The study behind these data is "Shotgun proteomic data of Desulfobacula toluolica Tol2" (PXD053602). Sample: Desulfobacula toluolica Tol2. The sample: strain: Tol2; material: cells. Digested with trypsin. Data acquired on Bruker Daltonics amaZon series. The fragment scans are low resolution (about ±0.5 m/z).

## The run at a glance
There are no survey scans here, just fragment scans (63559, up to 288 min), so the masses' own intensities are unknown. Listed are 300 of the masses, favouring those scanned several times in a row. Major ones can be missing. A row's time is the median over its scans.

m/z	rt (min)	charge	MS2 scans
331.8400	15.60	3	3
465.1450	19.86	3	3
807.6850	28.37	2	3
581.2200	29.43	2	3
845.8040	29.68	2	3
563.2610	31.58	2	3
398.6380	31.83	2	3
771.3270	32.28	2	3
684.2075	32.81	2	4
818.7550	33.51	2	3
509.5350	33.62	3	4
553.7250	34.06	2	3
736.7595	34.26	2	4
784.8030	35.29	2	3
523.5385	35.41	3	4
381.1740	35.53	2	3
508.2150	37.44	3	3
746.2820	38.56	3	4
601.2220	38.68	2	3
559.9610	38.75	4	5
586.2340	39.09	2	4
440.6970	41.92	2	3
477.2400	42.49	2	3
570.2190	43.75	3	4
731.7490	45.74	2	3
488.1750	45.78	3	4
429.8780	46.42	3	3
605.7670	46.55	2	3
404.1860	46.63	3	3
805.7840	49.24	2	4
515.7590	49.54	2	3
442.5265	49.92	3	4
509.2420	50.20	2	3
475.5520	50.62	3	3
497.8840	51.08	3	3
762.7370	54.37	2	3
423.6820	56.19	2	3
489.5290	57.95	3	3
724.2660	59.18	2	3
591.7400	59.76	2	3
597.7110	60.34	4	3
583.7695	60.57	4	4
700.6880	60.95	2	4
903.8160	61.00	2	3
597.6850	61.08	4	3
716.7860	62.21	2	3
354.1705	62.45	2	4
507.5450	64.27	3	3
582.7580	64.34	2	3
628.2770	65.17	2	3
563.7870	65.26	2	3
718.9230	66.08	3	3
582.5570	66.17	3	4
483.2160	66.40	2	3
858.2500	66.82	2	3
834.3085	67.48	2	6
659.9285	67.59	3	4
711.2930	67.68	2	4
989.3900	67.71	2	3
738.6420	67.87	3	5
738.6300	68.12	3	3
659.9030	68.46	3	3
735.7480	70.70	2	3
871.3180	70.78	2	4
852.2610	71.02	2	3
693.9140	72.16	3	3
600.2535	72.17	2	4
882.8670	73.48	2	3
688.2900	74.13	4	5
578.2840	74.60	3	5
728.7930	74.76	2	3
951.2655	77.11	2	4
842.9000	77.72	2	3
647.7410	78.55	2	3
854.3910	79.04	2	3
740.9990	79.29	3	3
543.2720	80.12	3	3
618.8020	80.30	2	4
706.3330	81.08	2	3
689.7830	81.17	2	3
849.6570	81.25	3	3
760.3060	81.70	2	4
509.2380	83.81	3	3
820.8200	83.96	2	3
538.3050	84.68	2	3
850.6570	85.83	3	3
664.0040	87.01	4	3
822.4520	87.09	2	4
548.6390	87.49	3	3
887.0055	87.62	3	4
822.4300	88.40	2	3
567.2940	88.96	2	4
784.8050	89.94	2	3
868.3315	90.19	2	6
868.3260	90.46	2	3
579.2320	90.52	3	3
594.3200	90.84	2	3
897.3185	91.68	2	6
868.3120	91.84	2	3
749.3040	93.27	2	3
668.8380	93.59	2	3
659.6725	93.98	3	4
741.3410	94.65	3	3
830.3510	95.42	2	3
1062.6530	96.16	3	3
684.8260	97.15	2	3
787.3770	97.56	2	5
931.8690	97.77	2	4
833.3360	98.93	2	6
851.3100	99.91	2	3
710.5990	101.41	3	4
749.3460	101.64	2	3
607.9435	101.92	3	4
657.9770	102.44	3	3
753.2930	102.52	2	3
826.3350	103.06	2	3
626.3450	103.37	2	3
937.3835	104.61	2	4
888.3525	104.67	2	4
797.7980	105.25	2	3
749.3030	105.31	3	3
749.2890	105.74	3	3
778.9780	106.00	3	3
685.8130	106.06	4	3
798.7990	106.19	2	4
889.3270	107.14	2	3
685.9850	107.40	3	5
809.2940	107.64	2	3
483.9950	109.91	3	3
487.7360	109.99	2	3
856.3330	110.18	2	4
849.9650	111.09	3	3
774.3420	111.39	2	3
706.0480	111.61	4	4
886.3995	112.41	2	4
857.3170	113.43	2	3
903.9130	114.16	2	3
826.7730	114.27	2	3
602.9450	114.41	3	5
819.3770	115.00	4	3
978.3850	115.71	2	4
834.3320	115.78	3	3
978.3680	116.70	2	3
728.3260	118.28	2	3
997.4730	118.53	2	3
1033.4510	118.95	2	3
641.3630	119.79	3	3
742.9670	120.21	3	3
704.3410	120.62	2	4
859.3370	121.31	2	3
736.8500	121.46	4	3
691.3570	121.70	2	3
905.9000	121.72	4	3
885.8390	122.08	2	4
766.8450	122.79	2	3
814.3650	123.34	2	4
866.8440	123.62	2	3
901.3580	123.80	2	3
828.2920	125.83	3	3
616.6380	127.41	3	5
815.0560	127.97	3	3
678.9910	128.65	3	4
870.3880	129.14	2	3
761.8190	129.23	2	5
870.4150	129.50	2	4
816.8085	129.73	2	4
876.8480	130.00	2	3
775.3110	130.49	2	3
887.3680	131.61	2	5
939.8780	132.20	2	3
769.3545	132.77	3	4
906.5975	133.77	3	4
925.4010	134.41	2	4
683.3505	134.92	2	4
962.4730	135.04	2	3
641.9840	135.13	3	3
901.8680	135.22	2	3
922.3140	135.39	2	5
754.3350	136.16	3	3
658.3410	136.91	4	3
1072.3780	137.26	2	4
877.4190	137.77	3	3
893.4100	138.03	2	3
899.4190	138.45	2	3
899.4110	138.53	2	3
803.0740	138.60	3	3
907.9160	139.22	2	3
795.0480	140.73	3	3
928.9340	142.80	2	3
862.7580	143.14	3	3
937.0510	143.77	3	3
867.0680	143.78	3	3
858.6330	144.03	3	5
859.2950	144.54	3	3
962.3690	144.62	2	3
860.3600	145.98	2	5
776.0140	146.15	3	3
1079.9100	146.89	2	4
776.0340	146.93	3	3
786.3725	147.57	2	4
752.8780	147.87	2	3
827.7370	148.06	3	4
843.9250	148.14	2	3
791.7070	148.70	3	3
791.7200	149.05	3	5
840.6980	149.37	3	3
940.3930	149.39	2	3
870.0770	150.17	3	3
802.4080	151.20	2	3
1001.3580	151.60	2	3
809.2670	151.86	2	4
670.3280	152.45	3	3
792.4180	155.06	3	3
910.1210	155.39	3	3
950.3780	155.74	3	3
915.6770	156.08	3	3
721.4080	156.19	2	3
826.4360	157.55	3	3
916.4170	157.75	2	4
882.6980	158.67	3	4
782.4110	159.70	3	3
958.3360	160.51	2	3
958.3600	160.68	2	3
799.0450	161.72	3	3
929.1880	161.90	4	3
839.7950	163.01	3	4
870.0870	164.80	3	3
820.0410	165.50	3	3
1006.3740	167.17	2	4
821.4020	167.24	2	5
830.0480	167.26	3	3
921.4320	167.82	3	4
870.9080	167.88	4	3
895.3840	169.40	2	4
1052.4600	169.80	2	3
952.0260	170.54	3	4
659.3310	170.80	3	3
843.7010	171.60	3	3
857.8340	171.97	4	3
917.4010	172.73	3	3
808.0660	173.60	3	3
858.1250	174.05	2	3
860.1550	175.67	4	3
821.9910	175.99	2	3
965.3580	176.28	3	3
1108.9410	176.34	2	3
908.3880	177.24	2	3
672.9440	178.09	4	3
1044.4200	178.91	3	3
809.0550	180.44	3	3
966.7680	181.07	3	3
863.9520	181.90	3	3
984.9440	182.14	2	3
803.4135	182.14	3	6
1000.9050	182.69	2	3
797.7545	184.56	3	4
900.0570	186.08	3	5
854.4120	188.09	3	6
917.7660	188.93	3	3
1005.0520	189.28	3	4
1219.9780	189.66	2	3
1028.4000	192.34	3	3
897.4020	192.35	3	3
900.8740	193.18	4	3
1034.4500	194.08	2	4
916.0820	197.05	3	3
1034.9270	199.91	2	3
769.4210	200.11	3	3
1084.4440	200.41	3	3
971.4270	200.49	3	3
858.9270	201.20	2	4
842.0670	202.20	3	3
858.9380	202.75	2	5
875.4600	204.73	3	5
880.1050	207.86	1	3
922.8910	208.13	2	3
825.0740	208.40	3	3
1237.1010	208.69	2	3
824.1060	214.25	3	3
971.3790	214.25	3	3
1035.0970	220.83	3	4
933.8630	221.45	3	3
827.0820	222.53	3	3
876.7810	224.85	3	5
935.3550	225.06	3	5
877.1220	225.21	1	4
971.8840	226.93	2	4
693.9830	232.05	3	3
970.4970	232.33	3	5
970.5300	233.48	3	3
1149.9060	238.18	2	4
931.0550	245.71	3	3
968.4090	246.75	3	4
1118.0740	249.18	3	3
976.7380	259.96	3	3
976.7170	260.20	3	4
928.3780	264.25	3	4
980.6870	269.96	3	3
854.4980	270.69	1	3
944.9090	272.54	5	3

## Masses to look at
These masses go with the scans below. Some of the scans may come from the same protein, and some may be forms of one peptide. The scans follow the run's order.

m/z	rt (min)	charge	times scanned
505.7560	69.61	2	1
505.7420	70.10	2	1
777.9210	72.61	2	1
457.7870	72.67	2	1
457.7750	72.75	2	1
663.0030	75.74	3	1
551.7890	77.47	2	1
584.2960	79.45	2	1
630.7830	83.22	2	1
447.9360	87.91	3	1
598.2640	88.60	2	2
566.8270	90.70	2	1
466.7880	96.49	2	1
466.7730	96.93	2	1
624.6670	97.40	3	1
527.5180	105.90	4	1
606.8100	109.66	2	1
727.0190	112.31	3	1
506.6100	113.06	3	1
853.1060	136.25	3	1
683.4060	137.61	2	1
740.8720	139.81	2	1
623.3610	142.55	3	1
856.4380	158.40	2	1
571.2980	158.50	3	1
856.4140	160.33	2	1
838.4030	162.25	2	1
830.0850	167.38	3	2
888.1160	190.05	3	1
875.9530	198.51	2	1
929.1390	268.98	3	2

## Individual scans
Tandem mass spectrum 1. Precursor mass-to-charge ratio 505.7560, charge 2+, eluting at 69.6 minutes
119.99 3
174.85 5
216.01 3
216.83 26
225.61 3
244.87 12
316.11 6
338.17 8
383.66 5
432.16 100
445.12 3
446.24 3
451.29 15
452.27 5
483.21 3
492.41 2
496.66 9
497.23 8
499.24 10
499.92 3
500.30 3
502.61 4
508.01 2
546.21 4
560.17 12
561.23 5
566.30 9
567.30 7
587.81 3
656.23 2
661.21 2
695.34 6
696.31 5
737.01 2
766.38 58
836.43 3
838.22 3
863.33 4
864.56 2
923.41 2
Assignment: FPAEDLYR
Probability: 0.99
Peak assignments: 338.17 y2 +YR; 451.29 y3 +L; 566.30 y4 +D; 695.34 y5 +E; 766.38 y6 +A; 383.66 y6 2+; 863.33 y7 +P; 432.16 y7 2+; 316.11 b3 +FPA; 445.12 b4 +E; 560.17 b5 +D; 836.43 b7 +LY; 496.66 precursor-H2O 2+; 452.27 y3 isotope; 561.23 b5 isotope

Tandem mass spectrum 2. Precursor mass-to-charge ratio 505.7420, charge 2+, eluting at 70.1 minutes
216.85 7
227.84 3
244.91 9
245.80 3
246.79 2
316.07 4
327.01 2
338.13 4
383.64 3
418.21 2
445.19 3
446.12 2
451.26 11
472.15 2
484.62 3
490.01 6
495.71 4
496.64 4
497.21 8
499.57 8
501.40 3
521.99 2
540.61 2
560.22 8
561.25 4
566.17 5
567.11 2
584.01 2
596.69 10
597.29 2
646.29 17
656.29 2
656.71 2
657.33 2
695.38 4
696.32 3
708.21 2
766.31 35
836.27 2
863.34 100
The same precursor as scan 1 and at about the same time. Shared peaks include scan 1's b7, y2, y3, y4, y5, y6, y6 2+ and y7.
Assignment: FPAEDLYR
Probability: 0.99
Peak assignments: 338.13 y2 +YR; 451.26 y3 +L; 566.17 y4 +D; 695.38 y5 +E; 766.31 y6 +A; 383.64 y6 2+; 863.34 y7 +P; 244.91 b2 +FP; 316.07 b3 +A; 445.19 b4 +E; 560.22 b5 +D; 836.27 b7 +LY; 567.11 y4 isotope

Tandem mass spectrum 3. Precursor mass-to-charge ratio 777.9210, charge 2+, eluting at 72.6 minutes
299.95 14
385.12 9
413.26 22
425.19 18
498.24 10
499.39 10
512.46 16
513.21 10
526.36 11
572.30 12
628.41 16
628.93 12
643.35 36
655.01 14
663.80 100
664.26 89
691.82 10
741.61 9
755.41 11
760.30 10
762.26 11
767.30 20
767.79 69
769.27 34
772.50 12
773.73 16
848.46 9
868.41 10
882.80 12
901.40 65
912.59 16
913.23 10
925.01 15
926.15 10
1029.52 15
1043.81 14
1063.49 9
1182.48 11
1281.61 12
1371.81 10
Assignment: IDAIIKEEMSHIR
Probability: 0.99
Peak assignments: 425.19 y3 +HIR; 512.46 y4 +S; 643.35 y5 +M; 772.50 y6 +E; 901.40 y7 +E; 1029.52 y8 +K; 628.41 y10 2+ +II; 663.80 y11 2+ +A; 299.95 b3 +IDA; 413.26 b4 +I; 526.36 b5 +I; 912.59 b8 +KEE; 1043.81 b9 +M; 655.01 y11-H2O 2+; 385.12 a4; 498.24 a5; 755.41 y6-NH3 or a7; 769.27 precursor-H2O 2+

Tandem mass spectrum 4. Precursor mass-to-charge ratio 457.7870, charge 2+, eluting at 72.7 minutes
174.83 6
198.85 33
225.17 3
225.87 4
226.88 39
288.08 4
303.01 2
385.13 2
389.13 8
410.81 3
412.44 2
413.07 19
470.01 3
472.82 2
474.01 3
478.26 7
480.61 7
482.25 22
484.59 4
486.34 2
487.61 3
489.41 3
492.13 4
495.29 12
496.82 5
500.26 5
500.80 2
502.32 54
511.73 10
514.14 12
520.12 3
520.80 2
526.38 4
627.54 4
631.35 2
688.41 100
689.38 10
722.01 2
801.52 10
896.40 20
Assignment: IIGEITIR
Probability: 0.99
Peak assignments: 288.08 y2 +IR; 389.13 y3 +T; 502.32 y4 +I; 631.35 y5 +E; 688.41 y6 +G; 801.52 y7 +I; 226.88 b2 +II; 413.07 b4 +GE; 526.38 b5 +I; 198.85 a2; 385.13 a4; 689.38 y6 isotope

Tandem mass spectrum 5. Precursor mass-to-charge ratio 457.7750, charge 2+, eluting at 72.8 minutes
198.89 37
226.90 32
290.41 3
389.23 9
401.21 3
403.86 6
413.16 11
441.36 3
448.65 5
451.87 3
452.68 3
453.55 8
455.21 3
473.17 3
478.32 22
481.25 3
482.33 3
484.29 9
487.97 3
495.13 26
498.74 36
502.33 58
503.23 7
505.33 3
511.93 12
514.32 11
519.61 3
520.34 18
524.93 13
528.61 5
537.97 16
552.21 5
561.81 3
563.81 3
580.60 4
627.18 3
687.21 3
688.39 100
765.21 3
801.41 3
The same precursor as scan 4 and at about the same time. Recurring here: that scan's b4, y3, y4, y6 and y7.
Assignment: IIGEITIR
Probability: 0.95
Peak assignments: 389.23 y3 +TIR; 502.33 y4 +I; 688.39 y6 +GE; 801.41 y7 +I; 401.21 y7 2+; 413.16 b4; 484.29 y4-H2O; 503.23 y4 isotope

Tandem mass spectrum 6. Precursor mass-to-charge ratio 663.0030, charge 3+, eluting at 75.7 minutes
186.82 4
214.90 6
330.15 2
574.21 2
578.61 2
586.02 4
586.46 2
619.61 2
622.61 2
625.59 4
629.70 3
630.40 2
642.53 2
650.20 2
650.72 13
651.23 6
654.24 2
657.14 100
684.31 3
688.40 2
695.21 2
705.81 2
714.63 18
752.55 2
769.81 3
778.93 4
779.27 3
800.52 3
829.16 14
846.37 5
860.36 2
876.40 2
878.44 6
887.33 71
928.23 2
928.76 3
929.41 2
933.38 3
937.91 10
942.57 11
Assignment: LTDTEQEQFQELHLQK
Probability: 0.99
Peak assignments: 650.72 y10 2+; 714.63 y11 2+ +Q; 778.93 y12 2+ +E; 829.16 y13 2+ +T; 887.33 y14 2+ +D; 937.91 y15 2+ +T; 330.15 b3 +LTD; 688.40 b6 +TEQ; 657.14 precursor-H2O 3+

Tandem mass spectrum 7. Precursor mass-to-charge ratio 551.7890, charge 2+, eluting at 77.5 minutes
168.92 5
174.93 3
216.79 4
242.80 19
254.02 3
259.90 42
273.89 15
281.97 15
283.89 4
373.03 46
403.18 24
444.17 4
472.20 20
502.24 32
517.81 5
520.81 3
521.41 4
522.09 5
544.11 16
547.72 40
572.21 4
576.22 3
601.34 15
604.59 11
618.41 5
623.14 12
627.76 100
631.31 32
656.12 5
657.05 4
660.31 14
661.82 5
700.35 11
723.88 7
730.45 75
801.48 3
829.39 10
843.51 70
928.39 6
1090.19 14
Assignment: VC[Carbamidomethyl]IVEVEVR
Probability: 0.99
Peak assignments: 174.93 y1 +R; 403.18 y3 +EV; 502.24 y4 +V; 631.31 y5 +E; 730.45 y6 +V; 843.51 y7 +I; 259.90 b2 +VC[Carbamidomethyl]; 373.03 b3 +I; 472.20 b4 +V; 601.34 b5 +E; 700.35 b6 +V; 829.39 b7 +E; 928.39 b8 +V; 242.80 y4-H2O 2+; 444.17 a4

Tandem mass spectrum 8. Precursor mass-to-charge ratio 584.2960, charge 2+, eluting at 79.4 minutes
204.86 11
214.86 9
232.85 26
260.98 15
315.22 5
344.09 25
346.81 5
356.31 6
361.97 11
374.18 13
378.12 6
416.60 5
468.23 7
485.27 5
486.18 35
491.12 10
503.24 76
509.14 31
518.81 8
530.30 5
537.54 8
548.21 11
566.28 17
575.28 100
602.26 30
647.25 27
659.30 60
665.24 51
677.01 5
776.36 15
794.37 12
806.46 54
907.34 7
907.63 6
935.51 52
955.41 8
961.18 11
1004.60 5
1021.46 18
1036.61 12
Assignment: MTEFGVELNK
Probability: 0.99
Peak assignments: 260.98 y2 +NK; 374.18 y3 +L; 503.24 y4 +E; 602.26 y5 +V; 659.30 y6 +G; 806.46 y7 +F; 935.51 y8 +E; 468.23 y8 2+; 1036.61 y9 +T; 518.81 y9 2+; 232.85 b2 +MT; 361.97 b3 +E; 509.14 b4 +F; 566.28 b5 +G; 665.24 b6 +V; 794.37 b7 +E; 907.34 b8 +L; 1021.46 b9 +N; 356.31 y3-H2O; 485.27 y4-H2O; 486.18 y4-NH3; 214.86 b2-H2O; 344.09 b3-H2O; 491.12 b4-H2O; 548.21 b5-H2O; 647.25 b6-H2O; 776.36 b7-H2O; 204.86 a2; 575.28 precursor-H2O 2+

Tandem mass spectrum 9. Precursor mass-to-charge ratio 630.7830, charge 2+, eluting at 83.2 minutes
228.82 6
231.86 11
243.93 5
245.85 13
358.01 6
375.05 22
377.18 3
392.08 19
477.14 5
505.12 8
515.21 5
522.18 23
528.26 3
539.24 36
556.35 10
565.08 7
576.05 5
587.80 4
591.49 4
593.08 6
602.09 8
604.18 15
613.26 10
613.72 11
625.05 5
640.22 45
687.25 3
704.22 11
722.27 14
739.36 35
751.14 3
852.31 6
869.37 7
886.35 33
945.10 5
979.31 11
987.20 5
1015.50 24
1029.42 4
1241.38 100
Assignment: MNEFVTFC[Carbamidomethyl]GR
Probability: 0.99
Peak assignments: 392.08 y3 +C[Carbamidomethyl]GR; 539.24 y4 +F; 640.22 y5 +T; 739.36 y6 +V; 886.35 y7 +F; 1015.50 y8 +E; 245.85 b2 +MN; 375.05 b3 +E; 522.18 b4 +F; 722.27 b6 +VT; 1029.42 b8 +FC[Carbamidomethyl]; 556.35 y9-H2O 2+; 358.01 b3-NH3; 505.12 b4-NH3; 604.18 b5-NH3; 704.22 b6-H2O; 852.31 b7-NH3

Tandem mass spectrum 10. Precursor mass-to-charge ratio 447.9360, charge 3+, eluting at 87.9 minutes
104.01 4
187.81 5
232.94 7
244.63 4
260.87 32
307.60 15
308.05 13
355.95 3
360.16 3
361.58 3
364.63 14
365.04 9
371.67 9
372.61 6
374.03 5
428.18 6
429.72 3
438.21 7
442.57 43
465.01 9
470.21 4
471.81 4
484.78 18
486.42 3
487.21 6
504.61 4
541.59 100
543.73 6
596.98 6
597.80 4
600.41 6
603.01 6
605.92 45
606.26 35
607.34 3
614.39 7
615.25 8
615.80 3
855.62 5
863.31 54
Assignment: MEIILKPTGIVK
Probability: 0.99
Peak assignments: 614.39 y6; 307.60 y6 2+; 371.67 y7 2+ +K; 855.62 y8 +L; 428.18 y8 2+; 484.78 y9 2+ +I; 541.59 y10 2+ +I; 605.92 y11 2+ +E; 260.87 b2 +ME; 374.03 b3 +I; 487.21 b4 +I; 600.41 b5 +L; 364.63 b6 2+ +K

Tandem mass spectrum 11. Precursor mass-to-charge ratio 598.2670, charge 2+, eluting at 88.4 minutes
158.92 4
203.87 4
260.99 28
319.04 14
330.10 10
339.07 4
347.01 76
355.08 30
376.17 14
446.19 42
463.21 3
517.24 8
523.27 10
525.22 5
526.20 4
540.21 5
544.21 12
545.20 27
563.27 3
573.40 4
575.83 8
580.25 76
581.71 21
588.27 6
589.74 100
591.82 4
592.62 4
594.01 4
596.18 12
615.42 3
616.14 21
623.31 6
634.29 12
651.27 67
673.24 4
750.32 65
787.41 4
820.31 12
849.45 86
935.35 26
Assignment: WC[Carbamidomethyl]VVAGFDNK
Probability: 0.98
Peak assignments: 260.99 y2 +NK; 376.17 y3 +D; 523.27 y4 +F; 580.25 y5 +G; 651.27 y6 +A; 750.32 y7 +V; 849.45 y8 +V; 347.01 b2 +WC[Carbamidomethyl]; 446.19 b3 +V; 545.20 b4 +V; 616.14 b5 +A; 673.24 b6 +G; 820.31 b7 +F; 935.35 b8 +D; 563.27 y5-NH3; 634.29 y6-NH3; 319.04 a2; 517.24 a4; 588.27 a5

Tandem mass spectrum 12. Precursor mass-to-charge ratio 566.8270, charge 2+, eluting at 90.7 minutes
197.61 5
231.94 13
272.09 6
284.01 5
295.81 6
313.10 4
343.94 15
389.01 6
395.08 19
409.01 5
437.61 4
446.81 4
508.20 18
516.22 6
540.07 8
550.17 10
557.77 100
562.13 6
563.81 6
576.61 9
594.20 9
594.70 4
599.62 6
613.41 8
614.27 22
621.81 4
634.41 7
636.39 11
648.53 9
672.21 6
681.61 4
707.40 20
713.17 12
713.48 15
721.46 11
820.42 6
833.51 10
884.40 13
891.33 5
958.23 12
Assignment: QLALAQLYGR
Probability: 0.99
Peak assignments: 231.94 y2 +GR; 395.08 y3 +Y; 508.20 y4 +L; 636.39 y5 +Q; 707.40 y6 +A; 820.42 y7 +L; 891.33 y8 +A; 313.10 b3 +QLA; 958.23 b9; 409.01 b4-NH3; 721.46 b7-NH3; 884.40 b8-NH3; 557.77 precursor-H2O 2+

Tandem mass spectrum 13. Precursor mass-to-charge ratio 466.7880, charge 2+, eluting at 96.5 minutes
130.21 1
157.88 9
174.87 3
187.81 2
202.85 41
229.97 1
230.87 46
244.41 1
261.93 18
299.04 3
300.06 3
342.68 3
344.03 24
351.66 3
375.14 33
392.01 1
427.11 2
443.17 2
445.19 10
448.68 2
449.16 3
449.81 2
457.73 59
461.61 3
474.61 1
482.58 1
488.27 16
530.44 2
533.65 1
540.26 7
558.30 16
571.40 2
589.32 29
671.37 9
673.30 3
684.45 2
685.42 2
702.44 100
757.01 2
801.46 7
Assignment: MVLTLLSR
Probability: 0.99
Peak assignments: 261.93 y2 +SR; 375.14 y3 +L; 488.27 y4 +L; 589.32 y5 +T; 702.44 y6 +L; 351.66 y6 2+; 801.46 y7 +V; 230.87 b2 +MV; 344.03 b3 +L; 445.19 b4 +T; 558.30 b5 +L; 671.37 b6 +L; 571.40 y5-H2O; 684.45 y6-H2O; 342.68 y6-H2O 2+; 540.26 b5-H2O; 457.73 precursor-H2O 2+

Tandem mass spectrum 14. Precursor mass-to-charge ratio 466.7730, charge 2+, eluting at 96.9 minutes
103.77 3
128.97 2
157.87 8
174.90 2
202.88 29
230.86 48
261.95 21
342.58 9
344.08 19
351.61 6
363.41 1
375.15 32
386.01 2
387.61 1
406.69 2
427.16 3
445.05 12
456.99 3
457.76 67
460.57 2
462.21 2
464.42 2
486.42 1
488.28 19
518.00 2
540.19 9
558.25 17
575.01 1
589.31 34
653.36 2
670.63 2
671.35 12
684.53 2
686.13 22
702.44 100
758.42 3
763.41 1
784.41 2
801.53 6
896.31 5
Same precursor as scan 13 and at about the same time. Recurring here: scan 13's b6, y2, y3, y4, y5, y6, y6 2+ and y7.
Assignment: MVLTLLSR
Probability: 0.99
Peak assignments: 174.90 y1 +R; 261.95 y2 +S; 375.15 y3 +L; 488.28 y4 +L; 589.31 y5 +T; 702.44 y6 +L; 351.61 y6 2+; 801.53 y7 +V; 230.86 b2 +MV; 344.08 b3 +L; 445.05 b4 +T; 558.25 b5 +L; 671.35 b6 +L; 758.42 b7 +S; 342.58 y6-H2O 2+; 784.41 y7-NH3; 427.16 b4-H2O; 540.19 b5-H2O; 653.36 b6-H2O; 457.76 precursor-H2O 2+

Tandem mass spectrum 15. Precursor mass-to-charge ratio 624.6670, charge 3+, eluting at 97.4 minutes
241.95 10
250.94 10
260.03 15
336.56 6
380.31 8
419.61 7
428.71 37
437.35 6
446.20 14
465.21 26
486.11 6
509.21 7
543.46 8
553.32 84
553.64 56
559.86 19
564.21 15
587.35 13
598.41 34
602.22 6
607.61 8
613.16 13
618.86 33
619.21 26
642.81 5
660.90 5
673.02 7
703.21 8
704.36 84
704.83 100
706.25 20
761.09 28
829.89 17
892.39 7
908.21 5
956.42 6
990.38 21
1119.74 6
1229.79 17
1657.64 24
Assignment: LTHLPIIIDPSHATGMR
Probability: 0.99
Peak assignments: 336.56 y6 2+; 380.31 y7 2+ +S; 428.71 y8 2+ +P; 486.11 y9 2+ +D; 704.36 y13 2+; 761.09 y14 2+ +L; 1657.64 y15 +H; 829.89 y15 2+; 553.32 y15 3+; 587.35 y16 3+ +T; 465.21 b4; 509.21 b9 2+; 446.20 y4-H2O; 419.61 y8-H2O 2+; 437.35 a4; 618.86 precursor-H2O 3+

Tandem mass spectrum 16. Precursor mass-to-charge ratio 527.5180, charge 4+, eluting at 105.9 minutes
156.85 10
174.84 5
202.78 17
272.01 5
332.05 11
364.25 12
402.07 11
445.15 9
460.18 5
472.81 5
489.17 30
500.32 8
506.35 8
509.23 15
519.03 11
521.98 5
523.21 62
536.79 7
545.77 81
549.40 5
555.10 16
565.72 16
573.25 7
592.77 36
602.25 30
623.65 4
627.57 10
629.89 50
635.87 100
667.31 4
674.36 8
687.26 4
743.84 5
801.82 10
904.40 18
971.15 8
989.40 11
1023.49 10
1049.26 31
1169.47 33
Assignment: SDEIKSDELLDKIDFSPR
Probability: 0.99
Peak assignments: 272.01 y2 +PR; 506.35 y4 +FS; 545.77 y9 2+; 364.25 y9 3+; 602.25 y10 2+ +L; 402.07 y10 3+; 667.31 y11 2+ +E; 592.77 y15 3+; 635.87 y16 3+ +E; 674.36 y17 3+ +D; 332.05 b3 +SDE; 445.15 b4 +I; 573.25 b5 +K; 904.40 b8 +SDE; 509.23 b9 2+ +L; 565.72 b10 2+ +L; 687.26 b12 2+ +DK; 743.84 b13 2+ +I; 801.82 b14 2+ +D; 536.79 y9-H2O 2+; 500.32 b9-H2O 2+; 989.40 a9; 489.17 y8 2+ or y4-NH3; 555.10 y14 3+ or b5-H2O; 523.21 precursor-H2O 4+

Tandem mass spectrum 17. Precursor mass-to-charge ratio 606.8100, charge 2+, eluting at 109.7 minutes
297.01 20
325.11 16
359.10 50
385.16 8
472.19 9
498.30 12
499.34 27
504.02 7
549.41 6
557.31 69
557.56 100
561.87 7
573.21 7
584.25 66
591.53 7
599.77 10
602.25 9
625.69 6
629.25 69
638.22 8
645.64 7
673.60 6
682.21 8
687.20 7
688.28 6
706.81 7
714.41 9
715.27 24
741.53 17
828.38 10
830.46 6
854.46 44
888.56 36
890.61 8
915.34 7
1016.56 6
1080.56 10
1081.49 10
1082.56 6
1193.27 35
Assignment: SPLSLMGPAPEN
Probability: 0.95
Peak assignments: 359.10 y3 +PEN; 584.25 y6 +GPA; 715.27 y7 +M; 828.38 y8 +L; 915.34 y9 +S; 385.16 b4; 498.30 b5 +L; 629.25 b6 +M; 854.46 b9 +GPA; 1080.56 b11 +PE

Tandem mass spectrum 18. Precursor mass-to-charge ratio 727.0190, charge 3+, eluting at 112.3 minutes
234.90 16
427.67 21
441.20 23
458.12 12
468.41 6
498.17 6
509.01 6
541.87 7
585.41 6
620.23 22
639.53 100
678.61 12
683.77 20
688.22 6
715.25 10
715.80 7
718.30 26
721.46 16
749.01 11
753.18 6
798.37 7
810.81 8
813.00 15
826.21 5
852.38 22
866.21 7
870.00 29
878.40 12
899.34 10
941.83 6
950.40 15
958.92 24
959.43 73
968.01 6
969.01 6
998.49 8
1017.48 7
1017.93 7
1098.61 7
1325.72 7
Assignment: YVYEEEKGVLDGLKDYMK
Probability: 0.99
Peak assignments: 441.20 y3 +YMK; 427.67 y7 2+; 541.87 y9 2+ +LD; 620.23 y11 2+ +GV; 683.77 y12 2+ +K; 585.41 y15 3+ +EEE; 959.43 y16 2+ +Y; 639.53 y16 3+; 998.49 b8; 1325.72 b11 +VLD; 870.00 b15 2+; 1017.48 b17 2+ +YM; 678.61 b17 3+; 950.40 y16-NH3 2+ or y16-H2O 2+

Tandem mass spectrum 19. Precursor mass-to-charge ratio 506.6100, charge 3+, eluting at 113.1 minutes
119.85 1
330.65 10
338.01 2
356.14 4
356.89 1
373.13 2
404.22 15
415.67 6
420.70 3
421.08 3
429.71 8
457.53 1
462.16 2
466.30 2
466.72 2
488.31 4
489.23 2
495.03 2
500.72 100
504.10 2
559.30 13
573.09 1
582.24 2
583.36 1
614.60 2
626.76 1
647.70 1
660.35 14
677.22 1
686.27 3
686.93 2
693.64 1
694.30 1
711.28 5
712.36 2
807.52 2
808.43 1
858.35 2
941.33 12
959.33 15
Assignment: MVHITEFTADLIK
Probability: 0.99
Peak assignments: 488.31 y4; 559.30 y5 +A; 660.35 y6 +T; 330.65 y6 2+; 807.52 y7 +F; 404.22 y7 2+; 711.28 b6; 858.35 b7 +F; 429.71 b7 2+; 959.33 b8 +T; 686.27 b12 2+; 420.70 b7-H2O 2+; 941.33 b8-H2O; 500.72 precursor-H2O 3+; 489.23 y4 isotope; 712.36 b6 isotope; 808.43 y7 isotope

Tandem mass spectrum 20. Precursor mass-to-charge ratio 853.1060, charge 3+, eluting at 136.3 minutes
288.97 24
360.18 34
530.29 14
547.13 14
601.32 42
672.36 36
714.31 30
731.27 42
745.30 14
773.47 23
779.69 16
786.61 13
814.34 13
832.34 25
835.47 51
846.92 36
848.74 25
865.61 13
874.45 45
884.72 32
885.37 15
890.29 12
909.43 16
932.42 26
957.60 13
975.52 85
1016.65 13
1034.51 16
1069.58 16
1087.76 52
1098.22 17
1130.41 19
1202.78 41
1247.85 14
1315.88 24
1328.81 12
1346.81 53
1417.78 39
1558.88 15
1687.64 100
Assignment: TGIEELKLTTRDISDYDVLM[Oxidation]TK
Probability: 0.80
Peak assignments: 1087.76 y9; 1315.88 y11 +DI; 530.29 b5; 884.72 b8 +LKL; 779.69 b14 2+; 1016.65 b18-H2O 2+; 885.37 y15-H2O 2+ or y7; 1069.58 y9-H2O or b10-NH3

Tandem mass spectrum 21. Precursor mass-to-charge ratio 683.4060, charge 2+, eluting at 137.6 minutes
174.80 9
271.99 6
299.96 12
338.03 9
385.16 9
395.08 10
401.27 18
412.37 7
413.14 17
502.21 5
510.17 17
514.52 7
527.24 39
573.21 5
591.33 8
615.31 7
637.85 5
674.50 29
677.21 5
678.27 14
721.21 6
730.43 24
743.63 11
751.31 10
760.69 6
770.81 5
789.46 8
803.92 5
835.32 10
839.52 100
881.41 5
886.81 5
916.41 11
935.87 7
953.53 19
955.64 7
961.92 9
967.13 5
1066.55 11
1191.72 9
Assignment: IADLNPDLILIR
Probability: 0.99
Peak assignments: 401.27 y3 +LIR; 514.52 y4 +I; 839.52 y7 +PDL; 953.53 y8 +N; 1066.55 y9 +L; 591.33 y10 2+ +D; 299.96 b3 +IAD; 413.14 b4 +L; 527.24 b5 +N; 1191.72 b11; 395.08 b4-H2O; 510.17 b5-NH3; 721.21 b7-H2O; 835.32 b8-NH3; 271.99 a3; 385.16 a4; 674.50 precursor-H2O 2+

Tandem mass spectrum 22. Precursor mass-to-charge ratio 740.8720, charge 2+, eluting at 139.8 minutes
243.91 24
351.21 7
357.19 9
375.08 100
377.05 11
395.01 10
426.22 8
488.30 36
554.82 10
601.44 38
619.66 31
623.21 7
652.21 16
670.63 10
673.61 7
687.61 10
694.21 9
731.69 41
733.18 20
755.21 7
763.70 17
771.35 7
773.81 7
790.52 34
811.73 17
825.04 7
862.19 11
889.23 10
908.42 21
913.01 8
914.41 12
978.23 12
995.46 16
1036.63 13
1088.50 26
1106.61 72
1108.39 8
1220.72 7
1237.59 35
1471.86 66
Assignment: EIAMQC[Carbamidomethyl]FLIMPK
Probability: 0.99
Peak assignments: 243.91 y2 +PK; 375.08 y3 +M; 488.30 y4 +I; 601.44 y5 +L; 908.42 y7 +C[Carbamidomethyl]F; 1036.63 y8 +Q; 619.66 y10 2+ +AM; 733.18 b6; 1106.61 b9 +FLI; 1237.59 b10 +M; 357.19 y3-H2O; 862.19 b7-H2O; 1088.50 b9-H2O; 731.69 precursor-H2O 2+

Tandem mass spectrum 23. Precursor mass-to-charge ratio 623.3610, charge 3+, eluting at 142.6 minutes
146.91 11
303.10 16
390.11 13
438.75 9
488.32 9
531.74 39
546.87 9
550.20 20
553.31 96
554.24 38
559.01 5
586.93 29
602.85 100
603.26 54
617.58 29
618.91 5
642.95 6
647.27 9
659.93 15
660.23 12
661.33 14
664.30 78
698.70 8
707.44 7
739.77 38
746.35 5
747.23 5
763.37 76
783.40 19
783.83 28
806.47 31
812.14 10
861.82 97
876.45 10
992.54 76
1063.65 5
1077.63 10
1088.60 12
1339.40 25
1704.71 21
Assignment: RLNIPLVWLVNC[Carbamidomethyl]SGVK
Probability: 0.99
Peak assignments: 146.91 y1 +K; 303.10 y3 +GV; 390.11 y4 +S; 550.20 y5 +C[Carbamidomethyl]; 664.30 y6 +N; 763.37 y7 +V; 876.45 y8 +L; 438.75 y8 2+; 531.74 y9 2+ +W; 707.44 b6; 806.47 b7 +V; 992.54 b8 +W; 553.31 b9 2+ +L; 602.85 b10 2+ +V; 659.93 b11 2+ +N; 739.77 b12 2+ +C[Carbamidomethyl]; 783.83 b13 2+ +S; 812.14 b14 2+ +G; 861.82 b15 2+ +V; 647.27 y6-NH3; 746.35 y7-NH3; 1088.60 b9-NH3; 1077.63 a9; 617.58 precursor-H2O 3+

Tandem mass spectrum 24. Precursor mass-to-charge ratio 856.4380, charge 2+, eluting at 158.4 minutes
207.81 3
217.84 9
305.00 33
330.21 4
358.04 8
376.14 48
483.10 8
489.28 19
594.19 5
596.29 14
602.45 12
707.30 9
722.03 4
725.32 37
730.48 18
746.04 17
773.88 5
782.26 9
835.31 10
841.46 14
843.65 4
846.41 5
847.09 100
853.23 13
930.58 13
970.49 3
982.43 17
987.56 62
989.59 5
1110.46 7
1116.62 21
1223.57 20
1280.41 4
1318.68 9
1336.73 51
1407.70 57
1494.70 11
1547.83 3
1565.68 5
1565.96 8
Assignment: GYFDLEGAEQLIASAK
Probability: 0.99
Peak assignments: 305.00 y3 +SAK; 376.14 y4 +A; 489.28 y5 +I; 602.45 y6 +L; 730.48 y7 +Q; 930.58 y9 +AE; 987.56 y10 +G; 1116.62 y11 +E; 483.10 b4; 596.29 b5 +L; 725.32 b6 +E; 782.26 b7 +G; 982.43 b9 +AE; 1110.46 b10 +Q; 1223.57 b11 +L; 1336.73 b12 +I; 1407.70 b13 +A; 1494.70 b14 +S; 1565.96 b15 +A; 841.46 y8-H2O; 970.49 y10-NH3; 707.30 b6-H2O; 835.31 b8-H2O; 1318.68 b12-H2O; 1547.83 b15-H2O; 847.09 precursor-H2O 2+

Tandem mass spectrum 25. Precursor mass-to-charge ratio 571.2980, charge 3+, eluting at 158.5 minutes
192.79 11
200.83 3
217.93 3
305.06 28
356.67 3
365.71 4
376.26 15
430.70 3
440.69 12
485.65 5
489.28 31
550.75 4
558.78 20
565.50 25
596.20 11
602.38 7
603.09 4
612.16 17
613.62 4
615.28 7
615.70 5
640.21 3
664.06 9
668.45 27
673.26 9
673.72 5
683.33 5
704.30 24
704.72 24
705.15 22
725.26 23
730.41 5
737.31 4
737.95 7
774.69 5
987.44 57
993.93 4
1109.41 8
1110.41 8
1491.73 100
Same neutral mass as scan 24, at another charge and at about the same time. Recurring here: scan 24's b5, b6, y3, y4, y5, y6, y7 and y10.
Assignment: GYFDLEGAEQLIASAK
Probability: 0.99
Peak assignments: 305.06 y3 +SAK; 376.26 y4 +A; 489.28 y5 +I; 602.38 y6 +L; 730.41 y7 +Q; 365.71 y7 2+; 430.70 y8 2+ +E; 987.44 y10 +GA; 558.78 y11 2+ +E; 615.28 y12 2+ +L; 673.26 y13 2+ +D; 1491.73 y14 +F; 596.20 b5; 725.26 b6 +E; 612.16 b11 2+; 704.30 b13 2+ +IA; 664.06 y13-H2O 2+; 737.31 y14-H2O 2+; 565.50 precursor-H2O 3+

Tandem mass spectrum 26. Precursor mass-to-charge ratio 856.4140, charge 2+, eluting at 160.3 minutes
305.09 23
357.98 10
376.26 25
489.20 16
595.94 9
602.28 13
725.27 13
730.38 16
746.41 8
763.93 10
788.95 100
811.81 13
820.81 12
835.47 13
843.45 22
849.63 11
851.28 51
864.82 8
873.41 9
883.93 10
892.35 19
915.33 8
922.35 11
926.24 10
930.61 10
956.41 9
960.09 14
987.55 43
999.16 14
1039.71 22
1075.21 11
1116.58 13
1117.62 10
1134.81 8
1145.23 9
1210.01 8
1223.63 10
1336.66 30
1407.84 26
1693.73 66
Same precursor as scan 24, but 2 min later. The peaks in common include that scan's y3, y4, y5, y6, y7, y9, y10 and y11.
Assignment: GYFDLEGAEQLIASAK
Probability: 0.99
Peak assignments: 305.09 y3 +SAK; 376.26 y4 +A; 489.20 y5 +I; 602.28 y6 +L; 730.38 y7 +Q; 930.61 y9 +AE; 987.55 y10 +G; 1116.58 y11 +E; 746.41 y14 2+ +FDL; 725.27 b6; 1223.63 b11; 1336.66 b12 +I; 1407.84 b13 +A; 835.47 b8-H2O; 1117.62 y11 isotope

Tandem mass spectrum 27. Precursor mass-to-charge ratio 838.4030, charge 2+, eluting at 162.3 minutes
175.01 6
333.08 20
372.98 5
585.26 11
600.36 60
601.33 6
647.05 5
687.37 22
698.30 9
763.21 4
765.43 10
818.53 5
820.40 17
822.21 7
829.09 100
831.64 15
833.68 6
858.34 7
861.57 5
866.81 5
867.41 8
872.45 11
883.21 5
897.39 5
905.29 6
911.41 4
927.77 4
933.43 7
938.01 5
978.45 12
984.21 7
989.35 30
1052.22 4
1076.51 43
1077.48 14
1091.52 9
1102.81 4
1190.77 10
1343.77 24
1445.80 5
Assignment: DWALVLC[Carbamidomethyl]MSPGITGR
Probability: 0.99
Peak assignments: 175.01 y1 +R; 333.08 y3 +TG; 600.36 y6 +PGI; 687.37 y7 +S; 818.53 y8 +M; 978.45 y9 +C[Carbamidomethyl]; 1091.52 y10 +L; 1190.77 y11 +V; 372.98 b3 +DWA; 585.26 b5 +LV; 698.30 b6 +L; 858.34 b7 +C[Carbamidomethyl]; 989.35 b8 +M; 1076.51 b9 +S; 1343.77 b12 +PGI; 829.09 precursor-H2O 2+; 601.33 y6 isotope; 1077.48 b9 isotope

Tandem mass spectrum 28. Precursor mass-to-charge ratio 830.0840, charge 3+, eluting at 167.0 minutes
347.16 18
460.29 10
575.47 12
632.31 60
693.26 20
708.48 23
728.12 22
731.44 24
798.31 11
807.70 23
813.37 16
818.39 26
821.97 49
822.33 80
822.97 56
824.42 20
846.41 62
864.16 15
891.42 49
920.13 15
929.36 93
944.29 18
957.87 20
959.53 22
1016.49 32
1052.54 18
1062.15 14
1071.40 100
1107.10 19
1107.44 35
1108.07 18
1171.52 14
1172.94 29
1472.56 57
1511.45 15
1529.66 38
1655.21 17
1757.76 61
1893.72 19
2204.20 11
Assignment: DRIPLIWFQDTSGIDVGDIAEK
Probability: 0.99
Peak assignments: 347.16 y3 +AEK; 460.29 y4 +I; 575.47 y5 +D; 632.31 y6 +G; 731.44 y7 +V; 846.41 y8 +D; 959.53 y9 +I; 1016.49 y10 +G; 798.31 y15 2+; 891.42 y16 2+ +W; 1893.72 y17 +I; 1052.54 y19 2+ +PL; 708.48 b6; 693.26 b11 2+; 1472.56 b12 +S; 1529.66 b13 +G; 822.33 b14 2+ +I; 1757.76 b15 +D; 929.36 b16 2+ +V; 957.87 b17 2+ +G; 1071.40 b19 2+ +DI; 1107.44 b20 2+ +A; 1171.52 b21 2+ +E; 728.12 b12-H2O 2+; 920.13 b16-H2O 2+; 813.37 b14-NH3 2+ or b14-H2O 2+; 824.42 precursor-H2O 3+

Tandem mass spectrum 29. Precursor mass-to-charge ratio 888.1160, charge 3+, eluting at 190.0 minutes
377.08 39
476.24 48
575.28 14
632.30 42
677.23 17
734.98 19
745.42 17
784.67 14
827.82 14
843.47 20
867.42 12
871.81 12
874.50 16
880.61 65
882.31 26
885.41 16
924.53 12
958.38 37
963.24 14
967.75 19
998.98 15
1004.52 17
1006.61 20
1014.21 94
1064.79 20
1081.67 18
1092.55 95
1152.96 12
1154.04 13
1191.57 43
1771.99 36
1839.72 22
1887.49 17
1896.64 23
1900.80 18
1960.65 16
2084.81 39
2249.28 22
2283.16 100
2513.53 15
Assignment: ILEPIEHLFVDC[Carbamidomethyl]GEDFLGVVTEK via the M+3 peak
Probability: 0.90
Peak assignments: 377.08 y3 +TEK; 476.24 y4 +V; 575.28 y5 +V; 632.30 y6 +G; 745.42 y7 +L; 677.23 y12 2+; 734.98 y13 2+ +D; 784.67 y14 2+ +V; 1152.96 y20 2+; 1191.57 b10; 958.38 b16 2+; 1014.21 b17 2+ +L; 2084.81 b18 +G; 2283.16 b20 +VV; 874.50 y8-H2O; 843.47 y22-H2O 3+; 1092.55 b9 or b19 2+

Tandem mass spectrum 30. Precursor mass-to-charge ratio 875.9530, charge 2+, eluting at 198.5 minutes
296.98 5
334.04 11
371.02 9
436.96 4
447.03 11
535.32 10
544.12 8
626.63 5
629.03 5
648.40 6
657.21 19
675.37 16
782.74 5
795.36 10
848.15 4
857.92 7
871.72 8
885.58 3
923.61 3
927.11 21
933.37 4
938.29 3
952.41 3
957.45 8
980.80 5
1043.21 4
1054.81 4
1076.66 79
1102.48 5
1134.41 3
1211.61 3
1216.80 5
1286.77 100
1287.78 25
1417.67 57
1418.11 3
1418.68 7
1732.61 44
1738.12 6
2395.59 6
Assignment: EGFMPLPIAFISTLSK
Probability: 0.99
Peak assignments: 535.32 y5; 648.40 y6 +I; 795.36 y7 +F; 1076.66 y10 +PIA; 1286.77 y12 +PL; 1417.67 y13 +M; 334.04 b3 +EGF; 675.37 b6 +MPL; 885.58 b8 +PI; 1216.80 b11 +AFI; 447.03 b4-H2O; 544.12 b5-H2O; 657.21 b6-H2O; 1287.78 y12 isotope

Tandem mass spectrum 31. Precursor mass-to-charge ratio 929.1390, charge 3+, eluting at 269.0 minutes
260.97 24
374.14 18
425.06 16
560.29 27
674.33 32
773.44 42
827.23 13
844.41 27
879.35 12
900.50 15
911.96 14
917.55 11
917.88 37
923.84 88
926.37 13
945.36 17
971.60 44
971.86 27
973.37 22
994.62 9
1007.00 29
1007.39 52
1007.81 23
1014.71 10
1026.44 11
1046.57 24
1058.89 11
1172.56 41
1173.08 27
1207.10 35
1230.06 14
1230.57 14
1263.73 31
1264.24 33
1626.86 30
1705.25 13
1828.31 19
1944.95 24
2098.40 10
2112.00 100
Assignment: EVVDPEDIEMLQDLIMAAVNDALNK
Probability: 0.99
Peak assignments: 260.97 y2 +NK; 374.14 y3 +L; 560.29 y5 +DA; 674.33 y6 +N; 773.44 y7 +V; 844.41 y8 +A; 1046.57 y10 +MA; 945.36 y17 2+; 1058.89 y19 2+ +DI; 1172.56 y21 2+ +PE; 1230.06 y22 2+ +D; 1026.44 b9; 1626.86 b14; 971.60 b17 2+ +IMA; 1007.39 b18 2+ +A; 2112.00 b19 +V; 879.35 b8-H2O

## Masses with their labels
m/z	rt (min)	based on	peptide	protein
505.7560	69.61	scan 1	FPAEDLYR	Carboxyl transferase (K0NC06)
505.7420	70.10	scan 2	FPAEDLYR	Carboxyl transferase (K0NC06)
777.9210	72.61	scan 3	IDAIIKEEMSHIR	rbr5
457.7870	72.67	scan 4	IIGEITIR	aroF2
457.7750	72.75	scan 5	IIGEITIR	aroF2
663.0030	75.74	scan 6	LTDTEQEQFQELHLQK	fwdE2
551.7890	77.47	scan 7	VC[Carbamidomethyl]IVEVEVR	bamI
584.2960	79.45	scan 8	MTEFGVELNK	Carboxyl transferase (K0NC06)
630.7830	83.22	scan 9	MNEFVTFC[Carbamidomethyl]GR	Carboxyl transferase (K0NC06)
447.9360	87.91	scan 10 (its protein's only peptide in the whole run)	MEIILKPTGIVK	Conserved uncharacterized protein, UPF0066 (K0NKI4) (rests on one peptide)
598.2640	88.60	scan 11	WC[Carbamidomethyl]VVAGFDNK	Carboxyl transferase (K0NC06)
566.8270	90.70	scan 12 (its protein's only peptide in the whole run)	QLALAQLYGR	livJ2 (rests on one peptide)
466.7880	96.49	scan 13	MVLTLLSR	fwdE2
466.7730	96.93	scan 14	MVLTLLSR	fwdE2
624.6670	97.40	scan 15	LTHLPIIIDPSHATGMR	aroF2
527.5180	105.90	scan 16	SDEIKSDELLDKIDFSPR	dsrK
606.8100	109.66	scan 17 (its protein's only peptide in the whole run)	SPLSLMGPAPEN	4Fe-4S ferredoxin, iron-sulfur binding domain protein (K0N5F0) (rests on one peptide)
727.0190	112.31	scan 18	YVYEEEKGVLDGLKDYMK	Carboxyl transferase (K0NC06)
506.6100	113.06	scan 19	MVHITEFTADLIK	dsrK
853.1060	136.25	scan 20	TGIEELKLTTRDISDYDVLM[Oxidation]TK (uncertain)	-
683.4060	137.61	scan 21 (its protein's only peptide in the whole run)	IADLNPDLILIR	ABC transporter, periplasmic binding protein (K0NHP0) (rests on one peptide)
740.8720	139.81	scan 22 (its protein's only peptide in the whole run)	EIAMQC[Carbamidomethyl]FLIMPK	Conserved uncharacterized protein (K0NEA2) (rests on one peptide)
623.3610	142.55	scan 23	RLNIPLVWLVNC[Carbamidomethyl]SGVK	Carboxyl transferase (K0NC06)
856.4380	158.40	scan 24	GYFDLEGAEQLIASAK	Carboxyl transferase (K0NC06)
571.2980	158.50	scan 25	GYFDLEGAEQLIASAK	Carboxyl transferase (K0NC06)
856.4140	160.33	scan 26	GYFDLEGAEQLIASAK	Carboxyl transferase (K0NC06)
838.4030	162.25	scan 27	DWALVLC[Carbamidomethyl]MSPGITGR	hbsA
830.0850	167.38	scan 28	DRIPLIWFQDTSGIDVGDIAEK	Carboxyl transferase (K0NC06)
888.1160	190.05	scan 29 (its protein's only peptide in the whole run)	ILEPIEHLFVDC[Carbamidomethyl]GEDFLGVVTEK via the M+3 peak	typA (rests on one peptide)
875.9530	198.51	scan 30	EGFMPLPIAFISTLSK	FMN-binding protein (K0NED2)
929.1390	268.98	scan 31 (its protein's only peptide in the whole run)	EVVDPEDIEMLQDLIMAAVNDALNK	Nucleoid-associated protein TOL2_C13410 (K0N661) (rests on one peptide)

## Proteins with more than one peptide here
- Scans 1, 2, 8, 9, 11, 18, 23, 24, 25, 26 and 28: 8 peptides of Carboxyl transferase (TOL2_C38230, K0NC06). These scans cover residues 8-17, 105-114, 137-152, 228-243, 265-282, 302-309 and 392-423 of its 577 residues.
- Scans 4, 5 and 15: 2 peptides of AroF2: predicted phospho-2-dehydro-3-deoxyheptonate aldolase (aroF2, K0NL22). These scans cover residues 260-276 and 429-436 of its 622 residues.
- Scans 6, 13 and 14: 2 peptides of FwdE2: formlmethanofuran dehydrogenase, subunit E (fwdE2, K0NCV6). These scans cover residues 85-92 and 125-140 of its 200 residues.
- Scans 16 and 19: 2 peptides of DsrK: predicted redox complex linked to DsrAB, iron-sulfur binding subunit (dsrK, K0NLF2). These scans cover residues 2-19 and 382-394 of its 554 residues.